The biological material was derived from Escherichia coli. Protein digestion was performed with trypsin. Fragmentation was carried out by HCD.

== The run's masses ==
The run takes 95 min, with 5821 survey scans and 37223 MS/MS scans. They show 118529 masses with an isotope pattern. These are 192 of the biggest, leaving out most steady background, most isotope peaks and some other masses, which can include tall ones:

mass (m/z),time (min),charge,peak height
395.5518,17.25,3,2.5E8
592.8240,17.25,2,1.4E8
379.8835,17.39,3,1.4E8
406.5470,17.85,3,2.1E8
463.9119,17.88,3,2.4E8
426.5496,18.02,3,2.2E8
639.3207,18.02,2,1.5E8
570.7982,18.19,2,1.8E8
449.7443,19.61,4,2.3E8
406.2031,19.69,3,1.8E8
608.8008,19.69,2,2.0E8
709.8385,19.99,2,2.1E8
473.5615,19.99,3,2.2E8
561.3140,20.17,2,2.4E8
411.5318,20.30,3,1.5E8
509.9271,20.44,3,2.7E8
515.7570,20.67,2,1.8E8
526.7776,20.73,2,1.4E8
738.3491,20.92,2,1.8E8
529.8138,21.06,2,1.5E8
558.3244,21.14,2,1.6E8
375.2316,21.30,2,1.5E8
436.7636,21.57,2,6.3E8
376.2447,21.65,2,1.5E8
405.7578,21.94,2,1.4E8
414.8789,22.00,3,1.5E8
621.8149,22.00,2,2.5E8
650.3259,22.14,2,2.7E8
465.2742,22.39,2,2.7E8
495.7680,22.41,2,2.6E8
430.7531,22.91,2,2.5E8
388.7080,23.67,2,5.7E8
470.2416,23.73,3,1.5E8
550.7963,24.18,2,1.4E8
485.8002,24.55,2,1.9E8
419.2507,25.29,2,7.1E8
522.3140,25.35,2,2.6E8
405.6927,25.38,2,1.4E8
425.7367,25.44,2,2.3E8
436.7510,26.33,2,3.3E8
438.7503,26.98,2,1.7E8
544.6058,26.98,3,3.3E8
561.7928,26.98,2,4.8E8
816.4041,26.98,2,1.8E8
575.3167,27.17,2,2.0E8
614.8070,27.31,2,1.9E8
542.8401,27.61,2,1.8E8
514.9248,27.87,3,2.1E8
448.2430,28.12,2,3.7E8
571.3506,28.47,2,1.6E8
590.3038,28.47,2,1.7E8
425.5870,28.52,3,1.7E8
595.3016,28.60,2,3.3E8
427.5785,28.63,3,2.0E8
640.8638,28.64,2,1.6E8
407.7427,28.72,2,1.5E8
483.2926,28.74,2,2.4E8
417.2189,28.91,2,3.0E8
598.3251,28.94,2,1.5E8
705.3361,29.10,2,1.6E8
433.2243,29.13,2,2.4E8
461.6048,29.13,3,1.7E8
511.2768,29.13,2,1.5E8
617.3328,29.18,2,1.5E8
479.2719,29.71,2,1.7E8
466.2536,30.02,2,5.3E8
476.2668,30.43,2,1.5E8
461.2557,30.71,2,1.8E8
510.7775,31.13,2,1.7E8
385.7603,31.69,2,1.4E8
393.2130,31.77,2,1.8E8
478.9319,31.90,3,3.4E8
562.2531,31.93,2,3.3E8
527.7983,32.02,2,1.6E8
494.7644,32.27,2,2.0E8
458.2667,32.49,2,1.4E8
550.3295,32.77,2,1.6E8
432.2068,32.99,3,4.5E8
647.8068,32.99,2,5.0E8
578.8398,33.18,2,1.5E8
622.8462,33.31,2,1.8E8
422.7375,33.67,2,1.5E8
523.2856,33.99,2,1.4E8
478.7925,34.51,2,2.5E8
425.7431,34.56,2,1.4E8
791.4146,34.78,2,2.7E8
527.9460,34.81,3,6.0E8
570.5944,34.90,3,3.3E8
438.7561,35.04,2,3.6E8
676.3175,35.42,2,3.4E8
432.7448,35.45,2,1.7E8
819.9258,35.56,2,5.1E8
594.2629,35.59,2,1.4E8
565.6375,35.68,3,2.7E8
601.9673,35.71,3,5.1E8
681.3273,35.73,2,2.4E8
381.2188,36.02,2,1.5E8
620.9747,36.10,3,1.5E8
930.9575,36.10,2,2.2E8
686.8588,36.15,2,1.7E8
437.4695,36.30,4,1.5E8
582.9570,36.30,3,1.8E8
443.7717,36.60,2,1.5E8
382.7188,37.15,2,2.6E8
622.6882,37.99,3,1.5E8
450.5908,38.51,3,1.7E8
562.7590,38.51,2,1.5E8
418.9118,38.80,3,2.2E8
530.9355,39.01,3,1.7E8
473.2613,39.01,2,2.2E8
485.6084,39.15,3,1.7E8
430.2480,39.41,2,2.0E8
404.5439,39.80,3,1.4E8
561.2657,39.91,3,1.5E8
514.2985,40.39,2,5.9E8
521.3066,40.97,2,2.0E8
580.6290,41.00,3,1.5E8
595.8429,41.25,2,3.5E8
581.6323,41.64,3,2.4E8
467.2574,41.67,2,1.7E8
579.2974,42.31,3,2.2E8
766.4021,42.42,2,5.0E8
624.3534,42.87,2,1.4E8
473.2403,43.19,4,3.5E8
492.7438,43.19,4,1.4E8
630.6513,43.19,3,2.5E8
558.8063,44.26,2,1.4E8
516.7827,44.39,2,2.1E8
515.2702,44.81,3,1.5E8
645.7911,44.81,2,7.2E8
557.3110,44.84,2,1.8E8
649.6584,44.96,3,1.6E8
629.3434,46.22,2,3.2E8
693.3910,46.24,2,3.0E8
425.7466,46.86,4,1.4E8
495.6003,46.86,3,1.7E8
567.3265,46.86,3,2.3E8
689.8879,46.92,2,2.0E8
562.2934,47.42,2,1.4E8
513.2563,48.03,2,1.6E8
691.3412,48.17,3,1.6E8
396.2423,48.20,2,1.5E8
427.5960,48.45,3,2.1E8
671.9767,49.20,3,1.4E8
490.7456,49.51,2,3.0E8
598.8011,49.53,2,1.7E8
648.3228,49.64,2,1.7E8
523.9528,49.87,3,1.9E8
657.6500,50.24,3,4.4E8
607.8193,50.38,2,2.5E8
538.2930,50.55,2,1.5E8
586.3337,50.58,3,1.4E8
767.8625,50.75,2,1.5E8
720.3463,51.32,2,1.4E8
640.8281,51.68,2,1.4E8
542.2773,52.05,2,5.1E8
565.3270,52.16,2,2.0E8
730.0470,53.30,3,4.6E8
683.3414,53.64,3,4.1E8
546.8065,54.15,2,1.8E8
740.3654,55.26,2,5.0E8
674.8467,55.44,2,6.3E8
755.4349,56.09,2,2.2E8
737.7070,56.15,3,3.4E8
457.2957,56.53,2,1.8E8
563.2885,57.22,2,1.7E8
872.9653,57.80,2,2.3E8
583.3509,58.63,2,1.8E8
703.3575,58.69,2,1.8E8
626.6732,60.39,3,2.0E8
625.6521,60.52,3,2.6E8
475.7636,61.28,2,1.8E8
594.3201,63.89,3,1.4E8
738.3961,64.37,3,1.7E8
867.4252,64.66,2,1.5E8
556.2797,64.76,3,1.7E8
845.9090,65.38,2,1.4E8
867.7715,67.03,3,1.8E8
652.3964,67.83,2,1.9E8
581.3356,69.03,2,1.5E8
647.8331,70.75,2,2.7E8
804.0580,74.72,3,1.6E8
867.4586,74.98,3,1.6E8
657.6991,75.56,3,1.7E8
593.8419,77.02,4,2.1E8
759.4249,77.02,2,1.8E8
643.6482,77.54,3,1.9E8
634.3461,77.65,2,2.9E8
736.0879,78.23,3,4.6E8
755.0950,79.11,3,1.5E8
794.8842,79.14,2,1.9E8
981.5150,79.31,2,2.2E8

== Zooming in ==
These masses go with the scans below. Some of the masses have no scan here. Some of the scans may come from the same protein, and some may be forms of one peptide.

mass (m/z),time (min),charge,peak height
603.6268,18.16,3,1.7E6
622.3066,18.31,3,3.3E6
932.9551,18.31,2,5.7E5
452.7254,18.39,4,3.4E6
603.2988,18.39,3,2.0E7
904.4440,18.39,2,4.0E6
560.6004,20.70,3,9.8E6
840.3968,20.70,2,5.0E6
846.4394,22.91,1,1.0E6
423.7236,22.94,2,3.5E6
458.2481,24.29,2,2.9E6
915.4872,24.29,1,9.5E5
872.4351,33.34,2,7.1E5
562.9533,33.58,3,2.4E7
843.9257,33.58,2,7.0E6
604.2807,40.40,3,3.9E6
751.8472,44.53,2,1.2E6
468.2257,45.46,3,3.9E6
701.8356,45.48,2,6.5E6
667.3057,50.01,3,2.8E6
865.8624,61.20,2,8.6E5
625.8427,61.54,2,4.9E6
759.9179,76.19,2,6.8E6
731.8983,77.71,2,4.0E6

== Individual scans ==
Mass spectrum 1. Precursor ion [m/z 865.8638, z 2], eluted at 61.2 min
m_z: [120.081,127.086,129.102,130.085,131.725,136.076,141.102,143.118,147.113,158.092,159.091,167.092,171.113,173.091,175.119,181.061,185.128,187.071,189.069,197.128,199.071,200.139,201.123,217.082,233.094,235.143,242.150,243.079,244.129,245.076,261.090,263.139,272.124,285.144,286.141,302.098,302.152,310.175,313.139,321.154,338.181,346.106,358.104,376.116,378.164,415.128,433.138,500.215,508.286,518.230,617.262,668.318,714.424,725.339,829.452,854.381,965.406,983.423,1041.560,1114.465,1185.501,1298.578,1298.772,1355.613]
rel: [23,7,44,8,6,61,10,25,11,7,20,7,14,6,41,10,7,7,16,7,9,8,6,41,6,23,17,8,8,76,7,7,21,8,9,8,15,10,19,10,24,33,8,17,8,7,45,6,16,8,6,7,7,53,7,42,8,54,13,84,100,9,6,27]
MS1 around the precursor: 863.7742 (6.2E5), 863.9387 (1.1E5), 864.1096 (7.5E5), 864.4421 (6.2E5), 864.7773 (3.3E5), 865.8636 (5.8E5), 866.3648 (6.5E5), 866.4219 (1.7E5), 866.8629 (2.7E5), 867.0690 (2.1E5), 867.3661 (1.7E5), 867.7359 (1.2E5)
Peak assignments: 1185.501 y_10, 1114.465 y_9, 245.076 b_2, 136.076 immonium Y, 983.423 y_8, 725.339 y_6, 433.138 b_4, 854.381 y_7, 175.119 y_1, 217.082 a_2, 1355.613 y_12, 143.118 internal GL-CO, 338.181 y_2, 376.116 b_3, 242.150 internal GLA, 189.069 internal MG, 508.286 y_4, 302.152 internal MGL, 171.113 internal GL, 321.154 y_2-NH3, 1298.578 y_11, 358.104 b_3-H2O, 965.406 y_8-H2O, 243.079 internal EM-H2O, 668.318 y_5, 261.090 internal EM, 158.092 y_1-NH3, 415.128 b_4-H2O, 187.071 internal EG, 185.128 internal LA, 233.094 internal EM-CO, 617.262 b_6
Candidates, best first:
1) DEMGLAMEEGC(+57.02)GIYR: 0.99
Source protein: Fumarate reductase flavoprotein subunit (frdA, P00363)

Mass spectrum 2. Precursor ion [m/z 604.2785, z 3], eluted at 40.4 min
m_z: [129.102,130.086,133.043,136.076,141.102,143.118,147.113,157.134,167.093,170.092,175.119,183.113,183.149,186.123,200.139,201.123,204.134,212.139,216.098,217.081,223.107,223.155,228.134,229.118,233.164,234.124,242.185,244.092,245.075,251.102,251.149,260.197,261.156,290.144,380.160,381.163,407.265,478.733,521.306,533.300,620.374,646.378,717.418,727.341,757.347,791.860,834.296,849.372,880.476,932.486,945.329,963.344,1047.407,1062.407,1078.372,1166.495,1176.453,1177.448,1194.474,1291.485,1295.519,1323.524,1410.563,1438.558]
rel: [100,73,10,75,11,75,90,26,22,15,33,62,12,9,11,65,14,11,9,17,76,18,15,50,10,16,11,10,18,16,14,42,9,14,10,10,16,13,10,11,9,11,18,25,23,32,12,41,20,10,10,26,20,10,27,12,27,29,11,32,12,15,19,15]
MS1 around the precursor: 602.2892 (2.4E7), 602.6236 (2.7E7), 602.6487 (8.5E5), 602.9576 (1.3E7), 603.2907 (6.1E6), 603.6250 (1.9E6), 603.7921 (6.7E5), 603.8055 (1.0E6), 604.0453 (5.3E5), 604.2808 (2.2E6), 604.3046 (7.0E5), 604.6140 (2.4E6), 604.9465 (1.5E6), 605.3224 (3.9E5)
Peak assignments: 129.102 y_1-H2O, 147.113 y_1, 130.086 y_1-NH3, 201.123 a_2, 229.118 b_2, 260.197 y_2, 849.372 y_14++, 791.860 y_13++, 727.341 y_12++, 407.265 y_3, 204.134 y_3++, 242.185 y_2-H2O, 521.306 y_4, 133.043 immonium C(cam), 261.156 y_4++, 620.374 y_5
Candidates, best first:
1) LDEGC(+57.02)TERDDVNFLK: 0.99
Source protein: Fumarate reductase flavoprotein subunit (frdA, P00363)

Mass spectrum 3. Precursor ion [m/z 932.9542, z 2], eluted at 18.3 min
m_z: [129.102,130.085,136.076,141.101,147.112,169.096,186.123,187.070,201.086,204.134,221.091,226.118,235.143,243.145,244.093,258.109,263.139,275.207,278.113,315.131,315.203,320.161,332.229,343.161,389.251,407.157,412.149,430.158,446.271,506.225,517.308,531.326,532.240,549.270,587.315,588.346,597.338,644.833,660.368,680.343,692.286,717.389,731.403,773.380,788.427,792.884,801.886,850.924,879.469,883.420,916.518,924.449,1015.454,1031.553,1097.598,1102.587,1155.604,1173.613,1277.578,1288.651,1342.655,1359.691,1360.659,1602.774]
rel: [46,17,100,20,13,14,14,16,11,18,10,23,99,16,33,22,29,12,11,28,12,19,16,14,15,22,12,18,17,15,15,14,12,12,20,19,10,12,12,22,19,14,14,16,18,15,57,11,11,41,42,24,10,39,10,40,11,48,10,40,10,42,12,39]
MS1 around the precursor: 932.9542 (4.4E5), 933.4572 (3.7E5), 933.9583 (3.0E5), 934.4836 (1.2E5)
Peak assignments: 136.076 immonium Y, 235.143 a_2, 801.886 y_16++, 1173.613 y_11, 129.102 y_1-H2O, 916.518 y_8, 1359.691 y_13, 883.420 y_17++, 1102.587 y_10, 1288.651 y_12, 1602.774 y_16, 1031.553 y_9, 244.093 internal GGE, 263.139 b_2, 315.131 internal GGEA, 924.449 precursor-NH3++, 407.157 internal YGGE, 680.343 y_13++, 258.109 internal GEA, 587.315 y_11++, 588.346 y_5, 692.286 b_7, 320.161 b_3, 788.427 y_7, 130.085 y_1-NH3, 446.271 y_3, 773.380 y_15++, 187.070 internal GE, 332.229 y_2, 517.308 y_4, 506.225 b_5, 792.884 y_16-H2O++, 343.161 internal AEAA, 717.389 y_6, 147.112 y_1, 644.833 y_12++, 315.203 y_2-NH3, 278.113 internal YGG, 201.086 internal EA, 1155.604 y_11-H2O, 1342.655 y_13-NH3, 1277.578 b_13, 221.091 internal YG
Candidates, best first:
1) VYGGEADAADKAEAANK(+57.02)K: 0.70
Source protein: Fumarate reductase flavoprotein subunit (frdA, P00363), if the peptide is right

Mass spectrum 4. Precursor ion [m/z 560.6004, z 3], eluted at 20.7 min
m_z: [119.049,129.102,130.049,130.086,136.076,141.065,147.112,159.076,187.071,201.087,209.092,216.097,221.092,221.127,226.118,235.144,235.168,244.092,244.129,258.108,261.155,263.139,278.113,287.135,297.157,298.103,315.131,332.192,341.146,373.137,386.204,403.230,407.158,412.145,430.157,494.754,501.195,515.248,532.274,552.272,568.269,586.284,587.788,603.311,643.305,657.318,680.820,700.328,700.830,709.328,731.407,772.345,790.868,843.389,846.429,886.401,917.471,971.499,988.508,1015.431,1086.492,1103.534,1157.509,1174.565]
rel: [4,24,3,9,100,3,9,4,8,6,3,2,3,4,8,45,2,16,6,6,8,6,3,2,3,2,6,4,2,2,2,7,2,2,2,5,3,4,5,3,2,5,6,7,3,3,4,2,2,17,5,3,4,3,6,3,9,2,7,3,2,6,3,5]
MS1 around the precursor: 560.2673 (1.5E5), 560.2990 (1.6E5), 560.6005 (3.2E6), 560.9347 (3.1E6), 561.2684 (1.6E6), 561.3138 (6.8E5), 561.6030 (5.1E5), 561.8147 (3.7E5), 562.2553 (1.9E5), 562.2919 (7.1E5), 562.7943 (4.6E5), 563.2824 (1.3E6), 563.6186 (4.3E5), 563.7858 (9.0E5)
Peak assignments: 136.076 immonium Y, 235.144 a_2, 129.102 y_1-H2O, 709.328 y_15++, 244.092 internal GGE, 147.112 y_1, 130.086 y_1-NH3, 917.471 y_9, 261.155 y_2, 187.071 internal GE, 403.230 y_4, 988.508 y_10, 603.311 y_6, 1103.534 y_11, 846.429 y_8, 587.788 y_12++, 315.131 internal GGEA, 263.139 b_2, 244.129 y_2-NH3, 258.108 internal GEA, 201.087 internal EA, 494.754 y_10++, 731.407 y_7, 1174.565 y_12, 586.284 y_6-NH3, 532.274 y_5, 332.192 y_3, 159.076 internal GE-CO, 790.868 y_16++, 515.248 y_5-NH3, 680.820 y_14++, 221.092 internal YG, 552.272 y_11++, 643.305 y_13-H2O++, 278.113 internal YGG, 373.137 internal GEAD, 1086.492 y_11-NH3, 407.158 internal YGGE, 386.204 y_4-NH3, 700.830 y_15-NH3++, 700.328 y_15-H2O++
Candidates, best first:
1) VYGGEADAADKAEAANK: 0.99
Source protein: Fumarate reductase flavoprotein subunit (frdA, P00363)

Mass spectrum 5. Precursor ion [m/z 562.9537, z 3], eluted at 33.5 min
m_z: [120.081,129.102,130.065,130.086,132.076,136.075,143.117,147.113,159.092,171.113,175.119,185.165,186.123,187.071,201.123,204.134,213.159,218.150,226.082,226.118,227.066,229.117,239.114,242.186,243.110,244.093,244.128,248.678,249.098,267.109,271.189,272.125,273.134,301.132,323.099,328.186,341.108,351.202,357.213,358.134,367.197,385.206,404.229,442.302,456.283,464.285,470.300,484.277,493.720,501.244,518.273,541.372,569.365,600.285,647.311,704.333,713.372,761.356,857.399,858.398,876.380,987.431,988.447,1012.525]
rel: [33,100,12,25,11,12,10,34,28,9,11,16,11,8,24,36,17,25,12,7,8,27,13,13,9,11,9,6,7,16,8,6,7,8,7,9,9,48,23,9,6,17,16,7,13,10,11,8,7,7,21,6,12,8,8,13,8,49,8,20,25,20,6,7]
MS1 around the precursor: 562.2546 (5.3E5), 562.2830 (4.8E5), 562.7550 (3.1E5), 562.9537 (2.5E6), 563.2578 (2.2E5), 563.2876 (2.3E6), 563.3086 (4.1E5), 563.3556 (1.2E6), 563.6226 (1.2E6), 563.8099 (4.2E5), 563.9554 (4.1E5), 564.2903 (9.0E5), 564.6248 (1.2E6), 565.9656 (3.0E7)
Peak assignments: 129.102 y_1-H2O, 761.356 y_7, 147.113 y_1, 159.092 immonium W, 218.150 y_2, 876.380 y_8, 130.086 y_1-NH3, 201.123 y_2-NH3, 357.213 b_3, 518.273 y_4, 404.229 y_3, 704.333 y_6, 242.186 b_2, 456.283 internal KDLV, 226.082 internal GGE-H2O, 569.365 b_5, 244.093 internal GGE, 470.300 b_4, 358.134 internal NQD, 328.186 internal DLV, 647.311 y_5, 442.302 a_4, 501.244 y_4-NH3, 493.720 y_9-H2O++, 541.372 a_5
Candidates, best first:
1) LKDLVNQDGGENWAK: 0.99
Source protein: Fumarate reductase flavoprotein subunit (frdA, P00363)

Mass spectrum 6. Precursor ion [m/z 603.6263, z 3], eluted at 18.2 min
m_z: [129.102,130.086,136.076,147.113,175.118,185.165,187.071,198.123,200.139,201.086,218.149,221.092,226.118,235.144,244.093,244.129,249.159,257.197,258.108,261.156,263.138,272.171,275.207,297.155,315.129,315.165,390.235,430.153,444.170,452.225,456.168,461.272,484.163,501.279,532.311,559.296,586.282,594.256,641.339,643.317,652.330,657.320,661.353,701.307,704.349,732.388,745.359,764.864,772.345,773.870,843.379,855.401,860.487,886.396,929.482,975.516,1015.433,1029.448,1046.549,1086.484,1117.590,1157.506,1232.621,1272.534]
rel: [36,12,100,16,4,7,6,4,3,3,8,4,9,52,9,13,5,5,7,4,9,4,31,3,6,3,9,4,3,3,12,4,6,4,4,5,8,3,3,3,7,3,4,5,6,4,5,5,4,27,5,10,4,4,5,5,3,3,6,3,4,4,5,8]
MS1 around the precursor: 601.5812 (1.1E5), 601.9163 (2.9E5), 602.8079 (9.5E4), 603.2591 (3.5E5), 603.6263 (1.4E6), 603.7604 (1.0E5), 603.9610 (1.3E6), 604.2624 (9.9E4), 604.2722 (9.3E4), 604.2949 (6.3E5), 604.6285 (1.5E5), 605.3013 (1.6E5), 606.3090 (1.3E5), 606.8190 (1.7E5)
Against scan 4, the neutral mass is about 129.08 Da heavier. Shared peaks include that scan's b_2 and y_1. Shifted by that mass: scan 4's y_2 to 390.235 (y_3 here), y_3 to 461.272 (y_4 here), y_4 to 532.311 (y_5 here), y_5 to 661.353 (y_6 here), y_6 to 732.388 (y_7 here).
Peak assignments: 136.076 immonium Y, 235.144 a_2, 129.102 y_1-H2O, 275.207 y_2, 773.870 y_16++, 147.113 y_1, 244.129 internal DK, 130.086 y_1-NH3, 855.401 y_17++, 390.235 y_3, 244.093 internal GGE, 263.138 b_2, 652.330 y_13++, 258.108 internal GEA, 187.071 internal GE, 315.129 internal GGEA, 1046.549 y_10, 764.864 y_16-H2O++, 745.359 y_15++, 559.296 y_11++, 975.516 y_9, 257.197 y_2-H2O, 1232.621 y_12, 532.311 y_5, 860.487 y_8, 221.092 internal YG, 1117.590 y_11, 661.353 y_6, 732.388 y_7, 461.272 y_4, 201.086 internal EA, 315.165 internal ADK, 643.317 y_13-H2O++, 200.139 internal KA
Candidates, best first:
1) VYGGEADAADKAEAAN(+0.98)KK: 0.99
Source protein: Fumarate reductase flavoprotein subunit (frdA, P00363)

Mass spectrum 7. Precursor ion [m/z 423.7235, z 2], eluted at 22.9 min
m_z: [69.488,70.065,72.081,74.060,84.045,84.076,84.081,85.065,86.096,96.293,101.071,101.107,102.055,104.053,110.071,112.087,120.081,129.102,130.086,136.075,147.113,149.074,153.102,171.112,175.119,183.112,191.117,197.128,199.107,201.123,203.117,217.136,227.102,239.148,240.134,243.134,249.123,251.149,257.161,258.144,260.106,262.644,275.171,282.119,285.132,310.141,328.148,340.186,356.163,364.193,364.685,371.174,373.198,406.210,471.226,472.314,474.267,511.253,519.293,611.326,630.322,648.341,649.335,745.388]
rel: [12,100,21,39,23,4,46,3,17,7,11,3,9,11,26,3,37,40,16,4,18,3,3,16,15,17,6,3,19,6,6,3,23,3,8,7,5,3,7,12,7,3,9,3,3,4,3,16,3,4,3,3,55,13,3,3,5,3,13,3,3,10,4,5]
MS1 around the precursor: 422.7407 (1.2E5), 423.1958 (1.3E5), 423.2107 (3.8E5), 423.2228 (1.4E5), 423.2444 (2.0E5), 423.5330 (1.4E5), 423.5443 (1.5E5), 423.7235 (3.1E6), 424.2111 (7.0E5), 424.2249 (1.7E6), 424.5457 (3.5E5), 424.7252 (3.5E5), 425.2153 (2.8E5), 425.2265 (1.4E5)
Peak assignments: 70.065 immonium P, 373.198 y_6++, 84.081 immonium K-NH3, 129.102 y_1-H2O, 74.060 a_1, 227.102 internal PE, 84.045 immonium E-H2O, 199.107 b_2, 147.113 y_1, 86.096 immonium L/I, 171.112 a_2, 340.186 internal PEL, 130.086 y_1-NH3, 519.293 y_4, 406.210 y_3, 258.144 y_2-NH3, 101.071 immonium Q, 104.053 immonium M, 648.341 y_5, 102.055 immonium E, 275.171 y_2, 260.106 internal MQ, 243.134 internal EL, 257.161 y_2-H2O, 745.388 y_6, 364.193 y_6-H2O++, 310.141 b_3-H2O, 328.148 b_3, 364.685 y_6-NH3++, 101.107 immonium K, 630.322 y_5-H2O, 471.226 internal PELM
Candidates, best first:
1) TPELMQK: 0.99
Source protein: Fumarate reductase flavoprotein subunit (frdA, P00363)

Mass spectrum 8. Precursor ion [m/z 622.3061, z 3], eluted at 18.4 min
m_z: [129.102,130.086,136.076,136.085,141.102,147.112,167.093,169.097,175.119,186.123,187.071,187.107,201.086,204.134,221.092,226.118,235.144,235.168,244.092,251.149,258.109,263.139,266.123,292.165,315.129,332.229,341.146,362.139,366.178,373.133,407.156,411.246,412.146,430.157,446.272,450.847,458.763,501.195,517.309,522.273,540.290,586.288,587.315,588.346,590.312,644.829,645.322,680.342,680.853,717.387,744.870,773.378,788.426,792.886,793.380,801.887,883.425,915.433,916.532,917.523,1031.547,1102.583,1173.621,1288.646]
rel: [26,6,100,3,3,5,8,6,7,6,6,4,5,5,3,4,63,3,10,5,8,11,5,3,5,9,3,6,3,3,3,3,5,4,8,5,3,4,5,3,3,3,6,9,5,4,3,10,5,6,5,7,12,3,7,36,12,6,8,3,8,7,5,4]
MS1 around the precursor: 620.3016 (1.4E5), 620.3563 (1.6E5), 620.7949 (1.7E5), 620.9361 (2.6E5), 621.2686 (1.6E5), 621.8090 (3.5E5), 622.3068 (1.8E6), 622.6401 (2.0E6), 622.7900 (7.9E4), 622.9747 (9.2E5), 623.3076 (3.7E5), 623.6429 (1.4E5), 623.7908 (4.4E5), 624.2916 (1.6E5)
Against scan 6, this peptide measures about 56.04 Da heavier. Shared peaks include scan 6's b_2 and y_1. Moved by the same mass: scan 6's y_3 to 446.272, y_4 to 517.309, y_5 to 588.346, y_6 to 717.387, y_7 to 788.426.
Peak assignments: 136.076 immonium Y, 235.144 a_2, 801.887 y_16++, 129.102 y_1-H2O, 788.426 y_7, 883.425 y_17++, 263.139 b_2, 680.342 y_13++, 244.092 internal GGE, 332.229 y_2, 588.346 y_5, 446.272 y_3, 258.109 internal GEA, 1031.547 y_9, 773.378 y_15++, 793.380 y_16-NH3++, 1102.583 y_10, 717.387 y_6, 187.071 internal GE, 130.086 y_1-NH3, 587.315 y_11++, 315.129 internal GGEA, 1173.621 y_11, 147.112 y_1, 517.309 y_4, 201.086 internal EA, 744.870 y_14++, 1288.646 y_12, 644.829 y_12++, 792.886 y_16-H2O++, 221.092 internal YG, 373.133 internal GEAD, 407.156 internal YGGE, 292.165 a_3, 458.763 y_8++
Candidates, best first:
1) VYGGEADAADKAEAANK(+57.02)K: 0.70
Source protein: Fumarate reductase flavoprotein subunit (frdA, P00363), if the peptide is right

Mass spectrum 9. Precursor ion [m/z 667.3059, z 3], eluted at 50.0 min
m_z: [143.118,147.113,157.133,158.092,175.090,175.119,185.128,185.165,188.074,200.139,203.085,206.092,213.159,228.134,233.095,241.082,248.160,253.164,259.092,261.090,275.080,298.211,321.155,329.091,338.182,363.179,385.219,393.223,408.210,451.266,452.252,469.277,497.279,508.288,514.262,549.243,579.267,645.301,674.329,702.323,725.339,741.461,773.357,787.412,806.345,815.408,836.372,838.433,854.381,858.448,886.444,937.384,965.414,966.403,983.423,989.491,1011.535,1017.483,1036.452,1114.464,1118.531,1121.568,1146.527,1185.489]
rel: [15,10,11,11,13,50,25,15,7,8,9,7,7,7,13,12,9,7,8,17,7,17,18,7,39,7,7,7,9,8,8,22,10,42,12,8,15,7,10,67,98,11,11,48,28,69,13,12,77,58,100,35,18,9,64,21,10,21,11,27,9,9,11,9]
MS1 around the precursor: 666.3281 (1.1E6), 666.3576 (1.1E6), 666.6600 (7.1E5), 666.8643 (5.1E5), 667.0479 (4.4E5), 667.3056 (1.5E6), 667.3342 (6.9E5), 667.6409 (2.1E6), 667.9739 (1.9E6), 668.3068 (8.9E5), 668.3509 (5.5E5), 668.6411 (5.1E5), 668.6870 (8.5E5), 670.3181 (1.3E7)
Compared with scan 1, the neutral mass is about 269.18 Da heavier. The peaks in common include scan 1's y_1, y_2, y_4, y_6, y_7, y_8 and y_9. Moved by the same mass: that scan's b_2 to 514.262 (b_4 here), b_3 to 645.301 (b_5 here), b_4 to 702.323 (b_6 here), b_6 to 886.444 (b_8 here).
Peak assignments: 886.444 b_8, 725.339 y_6, 854.381 y_7, 815.408 b_7, 702.323 b_6, 983.423 y_8, 858.448 a_8, 175.119 y_1, 787.412 a_7, 508.288 y_4, 338.182 y_2, 1114.464 y_9, 185.128 internal LA, 989.491 a_9, 1017.483 b_9, 965.414 y_8-H2O, 321.155 y_2-NH3, 261.090 internal EM, 175.090 internal AM-CO, 233.095 internal EM-CO, 836.372 y_7-H2O, 514.262 b_4, 241.082 internal EE-H2O, 158.092 y_1-NH3, 157.133 internal LA-CO, 1146.527 b_10, 674.329 a_6, 203.085 internal AM, 966.403 y_8-NH3, 408.210 b_7++, 1118.531 a_10, 451.266 y_3, 259.092 internal EE, 385.219 b_3, 275.080 internal GC(+57.02)G, 645.301 b_5, 253.164 b_2-NH3
Candidates, best first:
1) IRDEMGLAMEEGC(+57.02)GIYR: 0.99
Source protein: Fumarate reductase flavoprotein subunit (frdA, P00363)

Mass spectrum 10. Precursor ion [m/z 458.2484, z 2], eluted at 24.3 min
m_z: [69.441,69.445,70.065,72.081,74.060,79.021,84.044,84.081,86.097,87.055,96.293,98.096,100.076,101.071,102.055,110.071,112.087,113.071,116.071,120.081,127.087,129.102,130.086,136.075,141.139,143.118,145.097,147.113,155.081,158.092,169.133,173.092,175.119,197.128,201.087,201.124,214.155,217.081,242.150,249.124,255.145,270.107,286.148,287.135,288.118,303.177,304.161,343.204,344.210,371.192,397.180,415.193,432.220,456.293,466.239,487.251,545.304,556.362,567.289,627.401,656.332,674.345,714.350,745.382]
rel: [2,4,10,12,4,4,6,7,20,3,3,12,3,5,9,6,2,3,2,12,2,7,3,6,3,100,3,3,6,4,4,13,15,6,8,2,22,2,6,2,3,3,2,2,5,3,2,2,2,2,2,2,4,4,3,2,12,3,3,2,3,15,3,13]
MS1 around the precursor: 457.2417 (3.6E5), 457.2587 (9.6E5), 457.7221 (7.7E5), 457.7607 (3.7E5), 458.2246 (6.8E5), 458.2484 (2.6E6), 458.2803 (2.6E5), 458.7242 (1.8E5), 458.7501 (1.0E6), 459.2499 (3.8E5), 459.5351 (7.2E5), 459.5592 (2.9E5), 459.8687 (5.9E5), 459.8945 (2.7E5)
Peak assignments: 143.118 a_1, 214.155 a_2, 86.097 immonium L/I, 175.119 y_1, 674.345 y_5, 173.092 internal AE-CO, 745.382 y_6, 545.304 y_4, 102.055 immonium E, 201.087 internal AE, 84.044 immonium E-H2O, 242.150 b_2, 101.071 immonium Q, 432.220 y_3, 158.092 y_1-NH3, 656.332 y_5-H2O, 286.148 y_2-H2O, 371.192 b_3, 112.087 immonium R-NH3, 304.161 y_2, 287.135 y_2-NH3, 415.193 y_3-NH3
Candidates, best first:
1) (+57.02)-LAELQER: 0.85
Source protein: Fumarate reductase flavoprotein subunit (frdA, P00363)

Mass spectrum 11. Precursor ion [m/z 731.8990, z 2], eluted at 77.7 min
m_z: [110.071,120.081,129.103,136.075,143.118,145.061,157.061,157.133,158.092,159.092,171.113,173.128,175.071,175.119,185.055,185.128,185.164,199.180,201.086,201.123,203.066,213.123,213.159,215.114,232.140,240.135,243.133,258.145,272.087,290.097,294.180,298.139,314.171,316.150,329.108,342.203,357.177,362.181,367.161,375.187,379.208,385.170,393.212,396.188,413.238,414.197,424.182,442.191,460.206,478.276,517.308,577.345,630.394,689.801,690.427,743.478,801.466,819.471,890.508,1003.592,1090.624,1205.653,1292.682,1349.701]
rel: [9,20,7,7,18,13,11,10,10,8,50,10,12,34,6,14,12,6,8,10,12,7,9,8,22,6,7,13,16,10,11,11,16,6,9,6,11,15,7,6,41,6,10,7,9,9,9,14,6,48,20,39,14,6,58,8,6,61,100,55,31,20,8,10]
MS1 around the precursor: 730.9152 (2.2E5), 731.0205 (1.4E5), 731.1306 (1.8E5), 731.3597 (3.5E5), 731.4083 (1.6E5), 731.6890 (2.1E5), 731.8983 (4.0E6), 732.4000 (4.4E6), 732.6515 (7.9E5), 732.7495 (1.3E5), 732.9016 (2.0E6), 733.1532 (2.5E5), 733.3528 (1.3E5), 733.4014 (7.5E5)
Peak assignments: 890.508 y_8, 819.471 y_7, 690.427 y_6, 1003.592 y_9, 171.113 b_2, 478.276 y_4, 379.208 y_3, 577.345 y_5, 175.119 y_1, 1090.624 y_10, 232.140 y_2, 120.081 immonium F, 1205.653 y_11, 143.118 a_2, 314.171 internal LAE, 272.087 internal SN(+0.98)S-H2O, 362.181 y_3-NH3, 442.191 b_5-H2O, 185.128 internal LA, 258.145 b_3, 145.061 internal GS, 203.066 internal SN(+0.98), 185.164 internal LV-CO, 175.071 internal SN(+0.98)-CO, 298.139 internal N(+0.98)SL-H2O, 173.128 internal SL-CO, 1349.701 y_13, 158.092 y_1-NH3, 157.133 internal LA-CO, 290.097 internal SN(+0.98)S, 201.123 internal SL, 213.159 internal LV, 413.238 internal AELV, 201.086 internal AE, 215.114 y_2-NH3, 1292.682 y_12, 243.133 internal EL, 185.055 internal SN(+0.98)-H2O, 316.150 internal N(+0.98)SL, 342.203 internal ELV, 240.135 b_3-H2O, 801.466 y_7-H2O, 460.206 b_5
Candidates, best first:
1) LGSN(+0.98)SLAELVVFGR: 0.99
Source protein: Fumarate reductase flavoprotein subunit (frdA, P00363)

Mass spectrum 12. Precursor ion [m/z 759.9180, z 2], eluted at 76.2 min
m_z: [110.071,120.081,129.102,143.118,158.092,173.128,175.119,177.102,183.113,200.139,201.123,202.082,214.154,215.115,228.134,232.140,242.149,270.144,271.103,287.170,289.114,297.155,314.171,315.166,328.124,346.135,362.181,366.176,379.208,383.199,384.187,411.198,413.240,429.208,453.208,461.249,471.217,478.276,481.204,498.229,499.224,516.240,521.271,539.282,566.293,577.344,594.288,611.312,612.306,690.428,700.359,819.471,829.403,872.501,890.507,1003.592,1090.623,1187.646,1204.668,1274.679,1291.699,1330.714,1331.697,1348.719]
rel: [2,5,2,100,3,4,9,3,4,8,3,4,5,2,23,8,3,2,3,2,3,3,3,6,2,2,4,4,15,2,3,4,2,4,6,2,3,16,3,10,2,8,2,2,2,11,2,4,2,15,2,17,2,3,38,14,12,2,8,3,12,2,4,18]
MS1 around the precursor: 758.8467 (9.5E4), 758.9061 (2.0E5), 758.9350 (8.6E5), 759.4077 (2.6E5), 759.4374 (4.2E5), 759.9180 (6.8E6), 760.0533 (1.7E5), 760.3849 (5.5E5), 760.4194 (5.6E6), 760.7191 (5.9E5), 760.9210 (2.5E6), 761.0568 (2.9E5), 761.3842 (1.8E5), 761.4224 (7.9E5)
Compared with scan 11, this peptide measures about 56.04 Da heavier. The peaks in common include that scan's y_3, y_4, y_5, y_6, y_7, y_8, y_9 and y_10. Moved by the same mass: that scan's b_5 to 516.240, y_12 to 1348.719 (y_13 here).
Peak assignments: 143.118 a_1, 890.507 y_8, 228.134 b_2, 1348.719 y_13, 819.471 y_7, 478.276 y_4, 690.428 y_6, 379.208 y_3, 1003.592 y_9, 1090.623 y_10, 1291.699 y_12, 577.344 y_5, 498.229 b_5-H2O, 175.119 y_1, 232.140 y_2, 1204.668 y_11, 200.139 a_2, 516.240 b_5, 315.166 b_3, 120.081 immonium F, 1331.697 y_13-NH3, 429.208 b_4, 362.181 y_3-NH3, 173.128 internal SL-CO, 411.198 b_4-H2O, 202.082 internal SN, 611.312 b_6-H2O, 183.113 internal SL-H2O, 201.123 internal SL, 314.171 internal LAE, 289.114 internal SNS, 271.103 internal SNS-H2O, 158.092 y_1-NH3, 297.155 b_3-H2O, 872.501 y_8-H2O, 1274.679 y_12-NH3, 829.403 b_8, 215.115 y_2-NH3, 1330.714 y_13-H2O, 413.240 internal AELV, 346.135 internal GSNS, 461.249 y_4-NH3, 287.170 a_3, 700.359 b_7, 1187.646 y_11-NH3
Candidates, best first:
1) (+57.02)-LGSNSLAELVVFGR: 0.80
Source protein: Fumarate reductase flavoprotein subunit (frdA, P00363), if the peptide is right

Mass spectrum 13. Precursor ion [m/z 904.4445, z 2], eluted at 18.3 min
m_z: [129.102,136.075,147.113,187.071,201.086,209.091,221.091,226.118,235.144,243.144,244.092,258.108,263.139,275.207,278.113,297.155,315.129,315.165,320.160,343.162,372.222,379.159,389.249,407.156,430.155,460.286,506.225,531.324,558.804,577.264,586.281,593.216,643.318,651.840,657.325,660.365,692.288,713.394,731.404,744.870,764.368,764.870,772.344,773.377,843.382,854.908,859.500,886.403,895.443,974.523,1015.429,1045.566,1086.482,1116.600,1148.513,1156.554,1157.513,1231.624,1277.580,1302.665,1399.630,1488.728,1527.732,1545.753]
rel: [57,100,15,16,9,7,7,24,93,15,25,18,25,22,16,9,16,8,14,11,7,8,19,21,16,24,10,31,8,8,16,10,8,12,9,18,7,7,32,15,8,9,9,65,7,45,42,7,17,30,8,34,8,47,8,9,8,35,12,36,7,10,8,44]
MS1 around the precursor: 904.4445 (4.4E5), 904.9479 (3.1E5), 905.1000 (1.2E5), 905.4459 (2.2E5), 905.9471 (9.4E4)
Relative to scan 6, the neutral mass is about 0.98 Da lighter. The peaks in common include scan 6's b_2, y_1 and y_2. Moved by the same mass: scan 6's y_3 to 389.249, y_4 to 460.286, y_5 to 531.324, y_6 to 660.365, y_7 to 731.404.
Peak assignments: 136.075 immonium Y, 235.144 a_2, 773.377 y_16++, 129.102 y_1-H2O, 1116.600 y_11, 854.908 y_17++, 1545.753 y_16, 859.500 y_8, 1302.665 y_13, 1231.624 y_12, 1045.566 y_10, 731.404 y_7, 531.324 y_5, 974.523 y_9, 263.139 b_2, 244.092 internal GGE, 460.286 y_4, 275.207 y_2, 407.156 internal YGGE, 389.249 y_3, 660.365 y_6, 258.108 internal GEA, 895.443 precursor-H2O++, 315.129 internal GGEA, 278.113 internal YGG, 187.071 internal GE, 744.870 y_15++, 243.144 internal NK, 147.113 y_1, 320.160 b_3, 1277.580 b_13, 651.840 y_13++, 343.162 internal AEAA, 506.225 b_5, 1488.728 y_15, 764.870 y_16-NH3++, 201.086 internal EA, 1148.513 b_12, 643.318 y_13-NH3++, 558.804 y_11++, 764.368 y_16-H2O++, 1527.732 y_16-H2O, 315.165 internal ADK, 577.264 b_6, 372.222 y_3-NH3, 692.288 b_7, 713.394 y_7-H2O, 221.091 internal YG
Candidates, best first:
1) VYGGEADAADKAEAANKK: 0.99
Source protein: Fumarate reductase flavoprotein subunit (frdA, P00363)

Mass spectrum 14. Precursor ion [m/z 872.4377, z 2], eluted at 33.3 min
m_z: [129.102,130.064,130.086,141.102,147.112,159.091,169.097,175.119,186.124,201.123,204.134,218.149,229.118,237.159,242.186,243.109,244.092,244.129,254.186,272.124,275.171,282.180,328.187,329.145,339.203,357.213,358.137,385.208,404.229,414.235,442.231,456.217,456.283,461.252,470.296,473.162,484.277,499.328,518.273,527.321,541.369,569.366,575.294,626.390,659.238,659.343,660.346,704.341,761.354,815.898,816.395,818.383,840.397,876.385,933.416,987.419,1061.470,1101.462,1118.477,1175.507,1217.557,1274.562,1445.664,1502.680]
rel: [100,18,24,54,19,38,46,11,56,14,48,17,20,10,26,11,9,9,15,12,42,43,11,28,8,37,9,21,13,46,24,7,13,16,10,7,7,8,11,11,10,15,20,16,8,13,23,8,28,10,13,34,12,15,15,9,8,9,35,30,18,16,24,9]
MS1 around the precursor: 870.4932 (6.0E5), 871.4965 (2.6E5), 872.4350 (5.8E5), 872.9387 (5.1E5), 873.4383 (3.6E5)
Peak assignments: 129.102 y_1-H2O, 414.235 b_3, 282.180 b_2-NH3, 159.091 immonium W, 357.213 internal KDL, 1118.477 y_10, 761.354 y_7, 130.086 y_1-NH3, 442.231 internal DLVN, 1445.664 y_13, 147.112 y_1, 1217.557 y_11, 218.149 y_2, 626.390 b_5, 876.385 y_8, 201.123 y_2-NH3, 404.229 y_3, 456.283 internal KDLV, 328.187 internal DLV, 527.321 b_4, 518.273 y_4, 1101.462 y_10-NH3, 358.137 internal NQD, 244.092 internal GGE, 987.419 y_9-NH3, 704.341 y_6, 499.328 a_4
Candidates, best first:
1) (+57.02)-LKDLVNQDGGENWAK: 0.30
2) LKDLVNQDGGE(+57.02)NWAK: 0.15
3) LKD(+57.02)LVNQDGGENWAK: 0.10
4) LK(+57.02)DLVNQDGGENWAK: 0.05
Source protein: Fumarate reductase flavoprotein subunit (frdA, P00363), if the peptide is right

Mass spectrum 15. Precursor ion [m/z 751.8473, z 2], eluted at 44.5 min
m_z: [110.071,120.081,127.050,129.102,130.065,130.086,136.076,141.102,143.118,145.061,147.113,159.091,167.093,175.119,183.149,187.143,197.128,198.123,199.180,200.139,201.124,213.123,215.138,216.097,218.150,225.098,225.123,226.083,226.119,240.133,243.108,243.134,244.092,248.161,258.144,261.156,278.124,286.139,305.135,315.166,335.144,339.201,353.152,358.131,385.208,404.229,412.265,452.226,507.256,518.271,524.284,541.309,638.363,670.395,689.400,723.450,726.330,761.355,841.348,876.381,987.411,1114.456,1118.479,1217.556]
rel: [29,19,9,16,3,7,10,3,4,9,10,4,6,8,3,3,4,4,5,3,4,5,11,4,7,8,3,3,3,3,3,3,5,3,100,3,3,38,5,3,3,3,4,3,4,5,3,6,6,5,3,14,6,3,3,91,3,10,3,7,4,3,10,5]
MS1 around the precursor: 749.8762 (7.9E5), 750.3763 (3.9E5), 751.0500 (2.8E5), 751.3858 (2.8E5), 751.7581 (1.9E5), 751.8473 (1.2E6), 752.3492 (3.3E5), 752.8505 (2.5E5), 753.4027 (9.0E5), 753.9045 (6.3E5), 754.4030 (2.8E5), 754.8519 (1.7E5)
Relative to scan 5, this peptide measures about 184.16 Da lighter. Shared peaks include that scan's y_1, y_2, y_3, y_4, y_7 and y_8. Shifted by that mass: that scan's b_4 to 286.139 (b_2 here), b_5 to 385.208 (b_3 here).
Peak assignments: 258.144 a_2, 286.139 b_2, 129.102 y_1-H2O, 147.113 y_1, 1118.479 y_10, 761.355 y_7, 145.061 a_1, 876.381 y_8, 218.150 y_2, 130.086 y_1-NH3, 518.271 y_4, 1217.556 y_11, 404.229 y_3, 244.092 internal GGE, 201.124 y_2-NH3, 987.411 y_9-NH3, 159.091 immonium W, 385.208 b_3, 200.139 y_2-H2O, 226.083 internal GGE-H2O
Candidates, best first:
1) (+57.02)-DLVNQDGGENWAK: 0.70
Source protein: Fumarate reductase flavoprotein subunit (frdA, P00363), if the peptide is right

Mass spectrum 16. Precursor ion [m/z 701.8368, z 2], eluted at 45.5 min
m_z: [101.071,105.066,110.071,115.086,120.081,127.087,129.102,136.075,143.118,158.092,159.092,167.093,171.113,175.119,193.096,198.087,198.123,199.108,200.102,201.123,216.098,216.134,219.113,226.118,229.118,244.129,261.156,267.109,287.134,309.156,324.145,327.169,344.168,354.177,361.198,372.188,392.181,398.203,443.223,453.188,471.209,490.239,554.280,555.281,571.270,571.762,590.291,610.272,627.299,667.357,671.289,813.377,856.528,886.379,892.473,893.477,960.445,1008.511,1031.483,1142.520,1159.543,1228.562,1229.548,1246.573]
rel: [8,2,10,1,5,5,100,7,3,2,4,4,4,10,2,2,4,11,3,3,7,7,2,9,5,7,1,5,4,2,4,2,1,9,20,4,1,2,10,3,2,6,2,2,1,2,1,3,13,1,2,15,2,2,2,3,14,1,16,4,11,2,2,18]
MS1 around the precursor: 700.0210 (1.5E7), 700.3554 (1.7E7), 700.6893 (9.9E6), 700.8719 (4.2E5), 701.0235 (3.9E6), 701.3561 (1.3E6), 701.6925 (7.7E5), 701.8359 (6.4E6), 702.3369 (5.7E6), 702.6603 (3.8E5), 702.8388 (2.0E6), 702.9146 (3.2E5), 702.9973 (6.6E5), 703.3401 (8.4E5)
Peak assignments: 129.102 a_1, 361.198 y_2, 1246.573 y_9, 1031.483 y_7, 813.377 y_5, 960.445 y_6, 627.299 y_4, 1159.543 y_8, 443.223 b_4, 175.119 y_1, 110.071 immonium H, 354.177 b_3-H2O, 226.118 b_2-H2O, 101.071 immonium Q, 244.129 b_2, 216.098 internal SQ, 216.134 a_2, 490.239 y_3, 120.081 immonium F, 267.109 internal HE, 324.145 internal WH, 1142.520 y_8-NH3, 287.134 internal SQA, 372.188 b_3, 159.092 immonium W, 453.188 internal WHE, 610.272 y_4-NH3, 200.102 internal QA, 1229.548 y_9-NH3, 571.762 y_8-NH3++, 471.209 internal FWH, 158.092 y_1-NH3, 198.087 internal SQ-H2O, 1228.562 b_9, 219.113 internal AF, 571.270 y_8-H2O++, 344.168 y_2-NH3, 590.291 b_5
Candidates, best first:
1) (+57.02)-VSQAFWHEWR: 0.85
Source protein: Fumarate reductase flavoprotein subunit (frdA, P00363)

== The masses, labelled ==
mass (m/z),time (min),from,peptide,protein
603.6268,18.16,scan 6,VYGGEADAADKAEAAN(+0.98)KK,frdA
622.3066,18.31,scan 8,VYGGEADAADKAEAANK(+57.02)K (uncertain),"frdA, if the peptide is right"
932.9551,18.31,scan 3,VYGGEADAADKAEAANK(+57.02)K (uncertain),"frdA, if the peptide is right"
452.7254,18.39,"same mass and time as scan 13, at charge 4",VYGGEADAADKAEAANKK,frdA
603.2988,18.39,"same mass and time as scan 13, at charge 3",VYGGEADAADKAEAANKK,frdA
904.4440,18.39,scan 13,VYGGEADAADKAEAANKK,frdA
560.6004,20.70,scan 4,VYGGEADAADKAEAANK,frdA
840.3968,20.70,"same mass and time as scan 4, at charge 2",VYGGEADAADKAEAANK,frdA
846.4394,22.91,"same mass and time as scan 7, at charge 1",TPELMQK,frdA
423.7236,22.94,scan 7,TPELMQK,frdA
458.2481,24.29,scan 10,(+57.02)-LAELQER,frdA
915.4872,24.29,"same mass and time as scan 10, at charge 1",(+57.02)-LAELQER,frdA
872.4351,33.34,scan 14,(+57.02)-LKDLVNQDGGENWAK (only a guess),"frdA, if the peptide is right"
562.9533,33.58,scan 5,LKDLVNQDGGENWAK,frdA
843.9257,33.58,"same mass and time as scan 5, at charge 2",LKDLVNQDGGENWAK,frdA
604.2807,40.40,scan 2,LDEGC(+57.02)TERDDVNFLK,frdA
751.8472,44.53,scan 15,(+57.02)-DLVNQDGGENWAK (uncertain),"frdA, if the peptide is right"
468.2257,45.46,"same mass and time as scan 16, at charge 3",(+57.02)-VSQAFWHEWR,frdA
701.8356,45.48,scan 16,(+57.02)-VSQAFWHEWR,frdA
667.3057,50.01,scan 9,IRDEMGLAMEEGC(+57.02)GIYR,frdA
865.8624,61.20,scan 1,DEMGLAMEEGC(+57.02)GIYR,frdA
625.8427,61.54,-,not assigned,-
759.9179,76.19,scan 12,(+57.02)-LGSNSLAELVVFGR (uncertain),"frdA, if the peptide is right"
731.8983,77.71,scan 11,LGSN(+0.98)SLAELVVFGR,frdA

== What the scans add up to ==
- Scans 1, 2, 4, 5, 6, 7, 9, 10, 11, 13 and 16: 10 peptides of Fumarate reductase flavoprotein subunit (frdA, P00363). These scans cover residues 291-300, 392-405, 437-475, 480-486, 536-550 and 580-597 of its 602 residues. Scans 3, 8, 12, 14 and 15 may belong here too.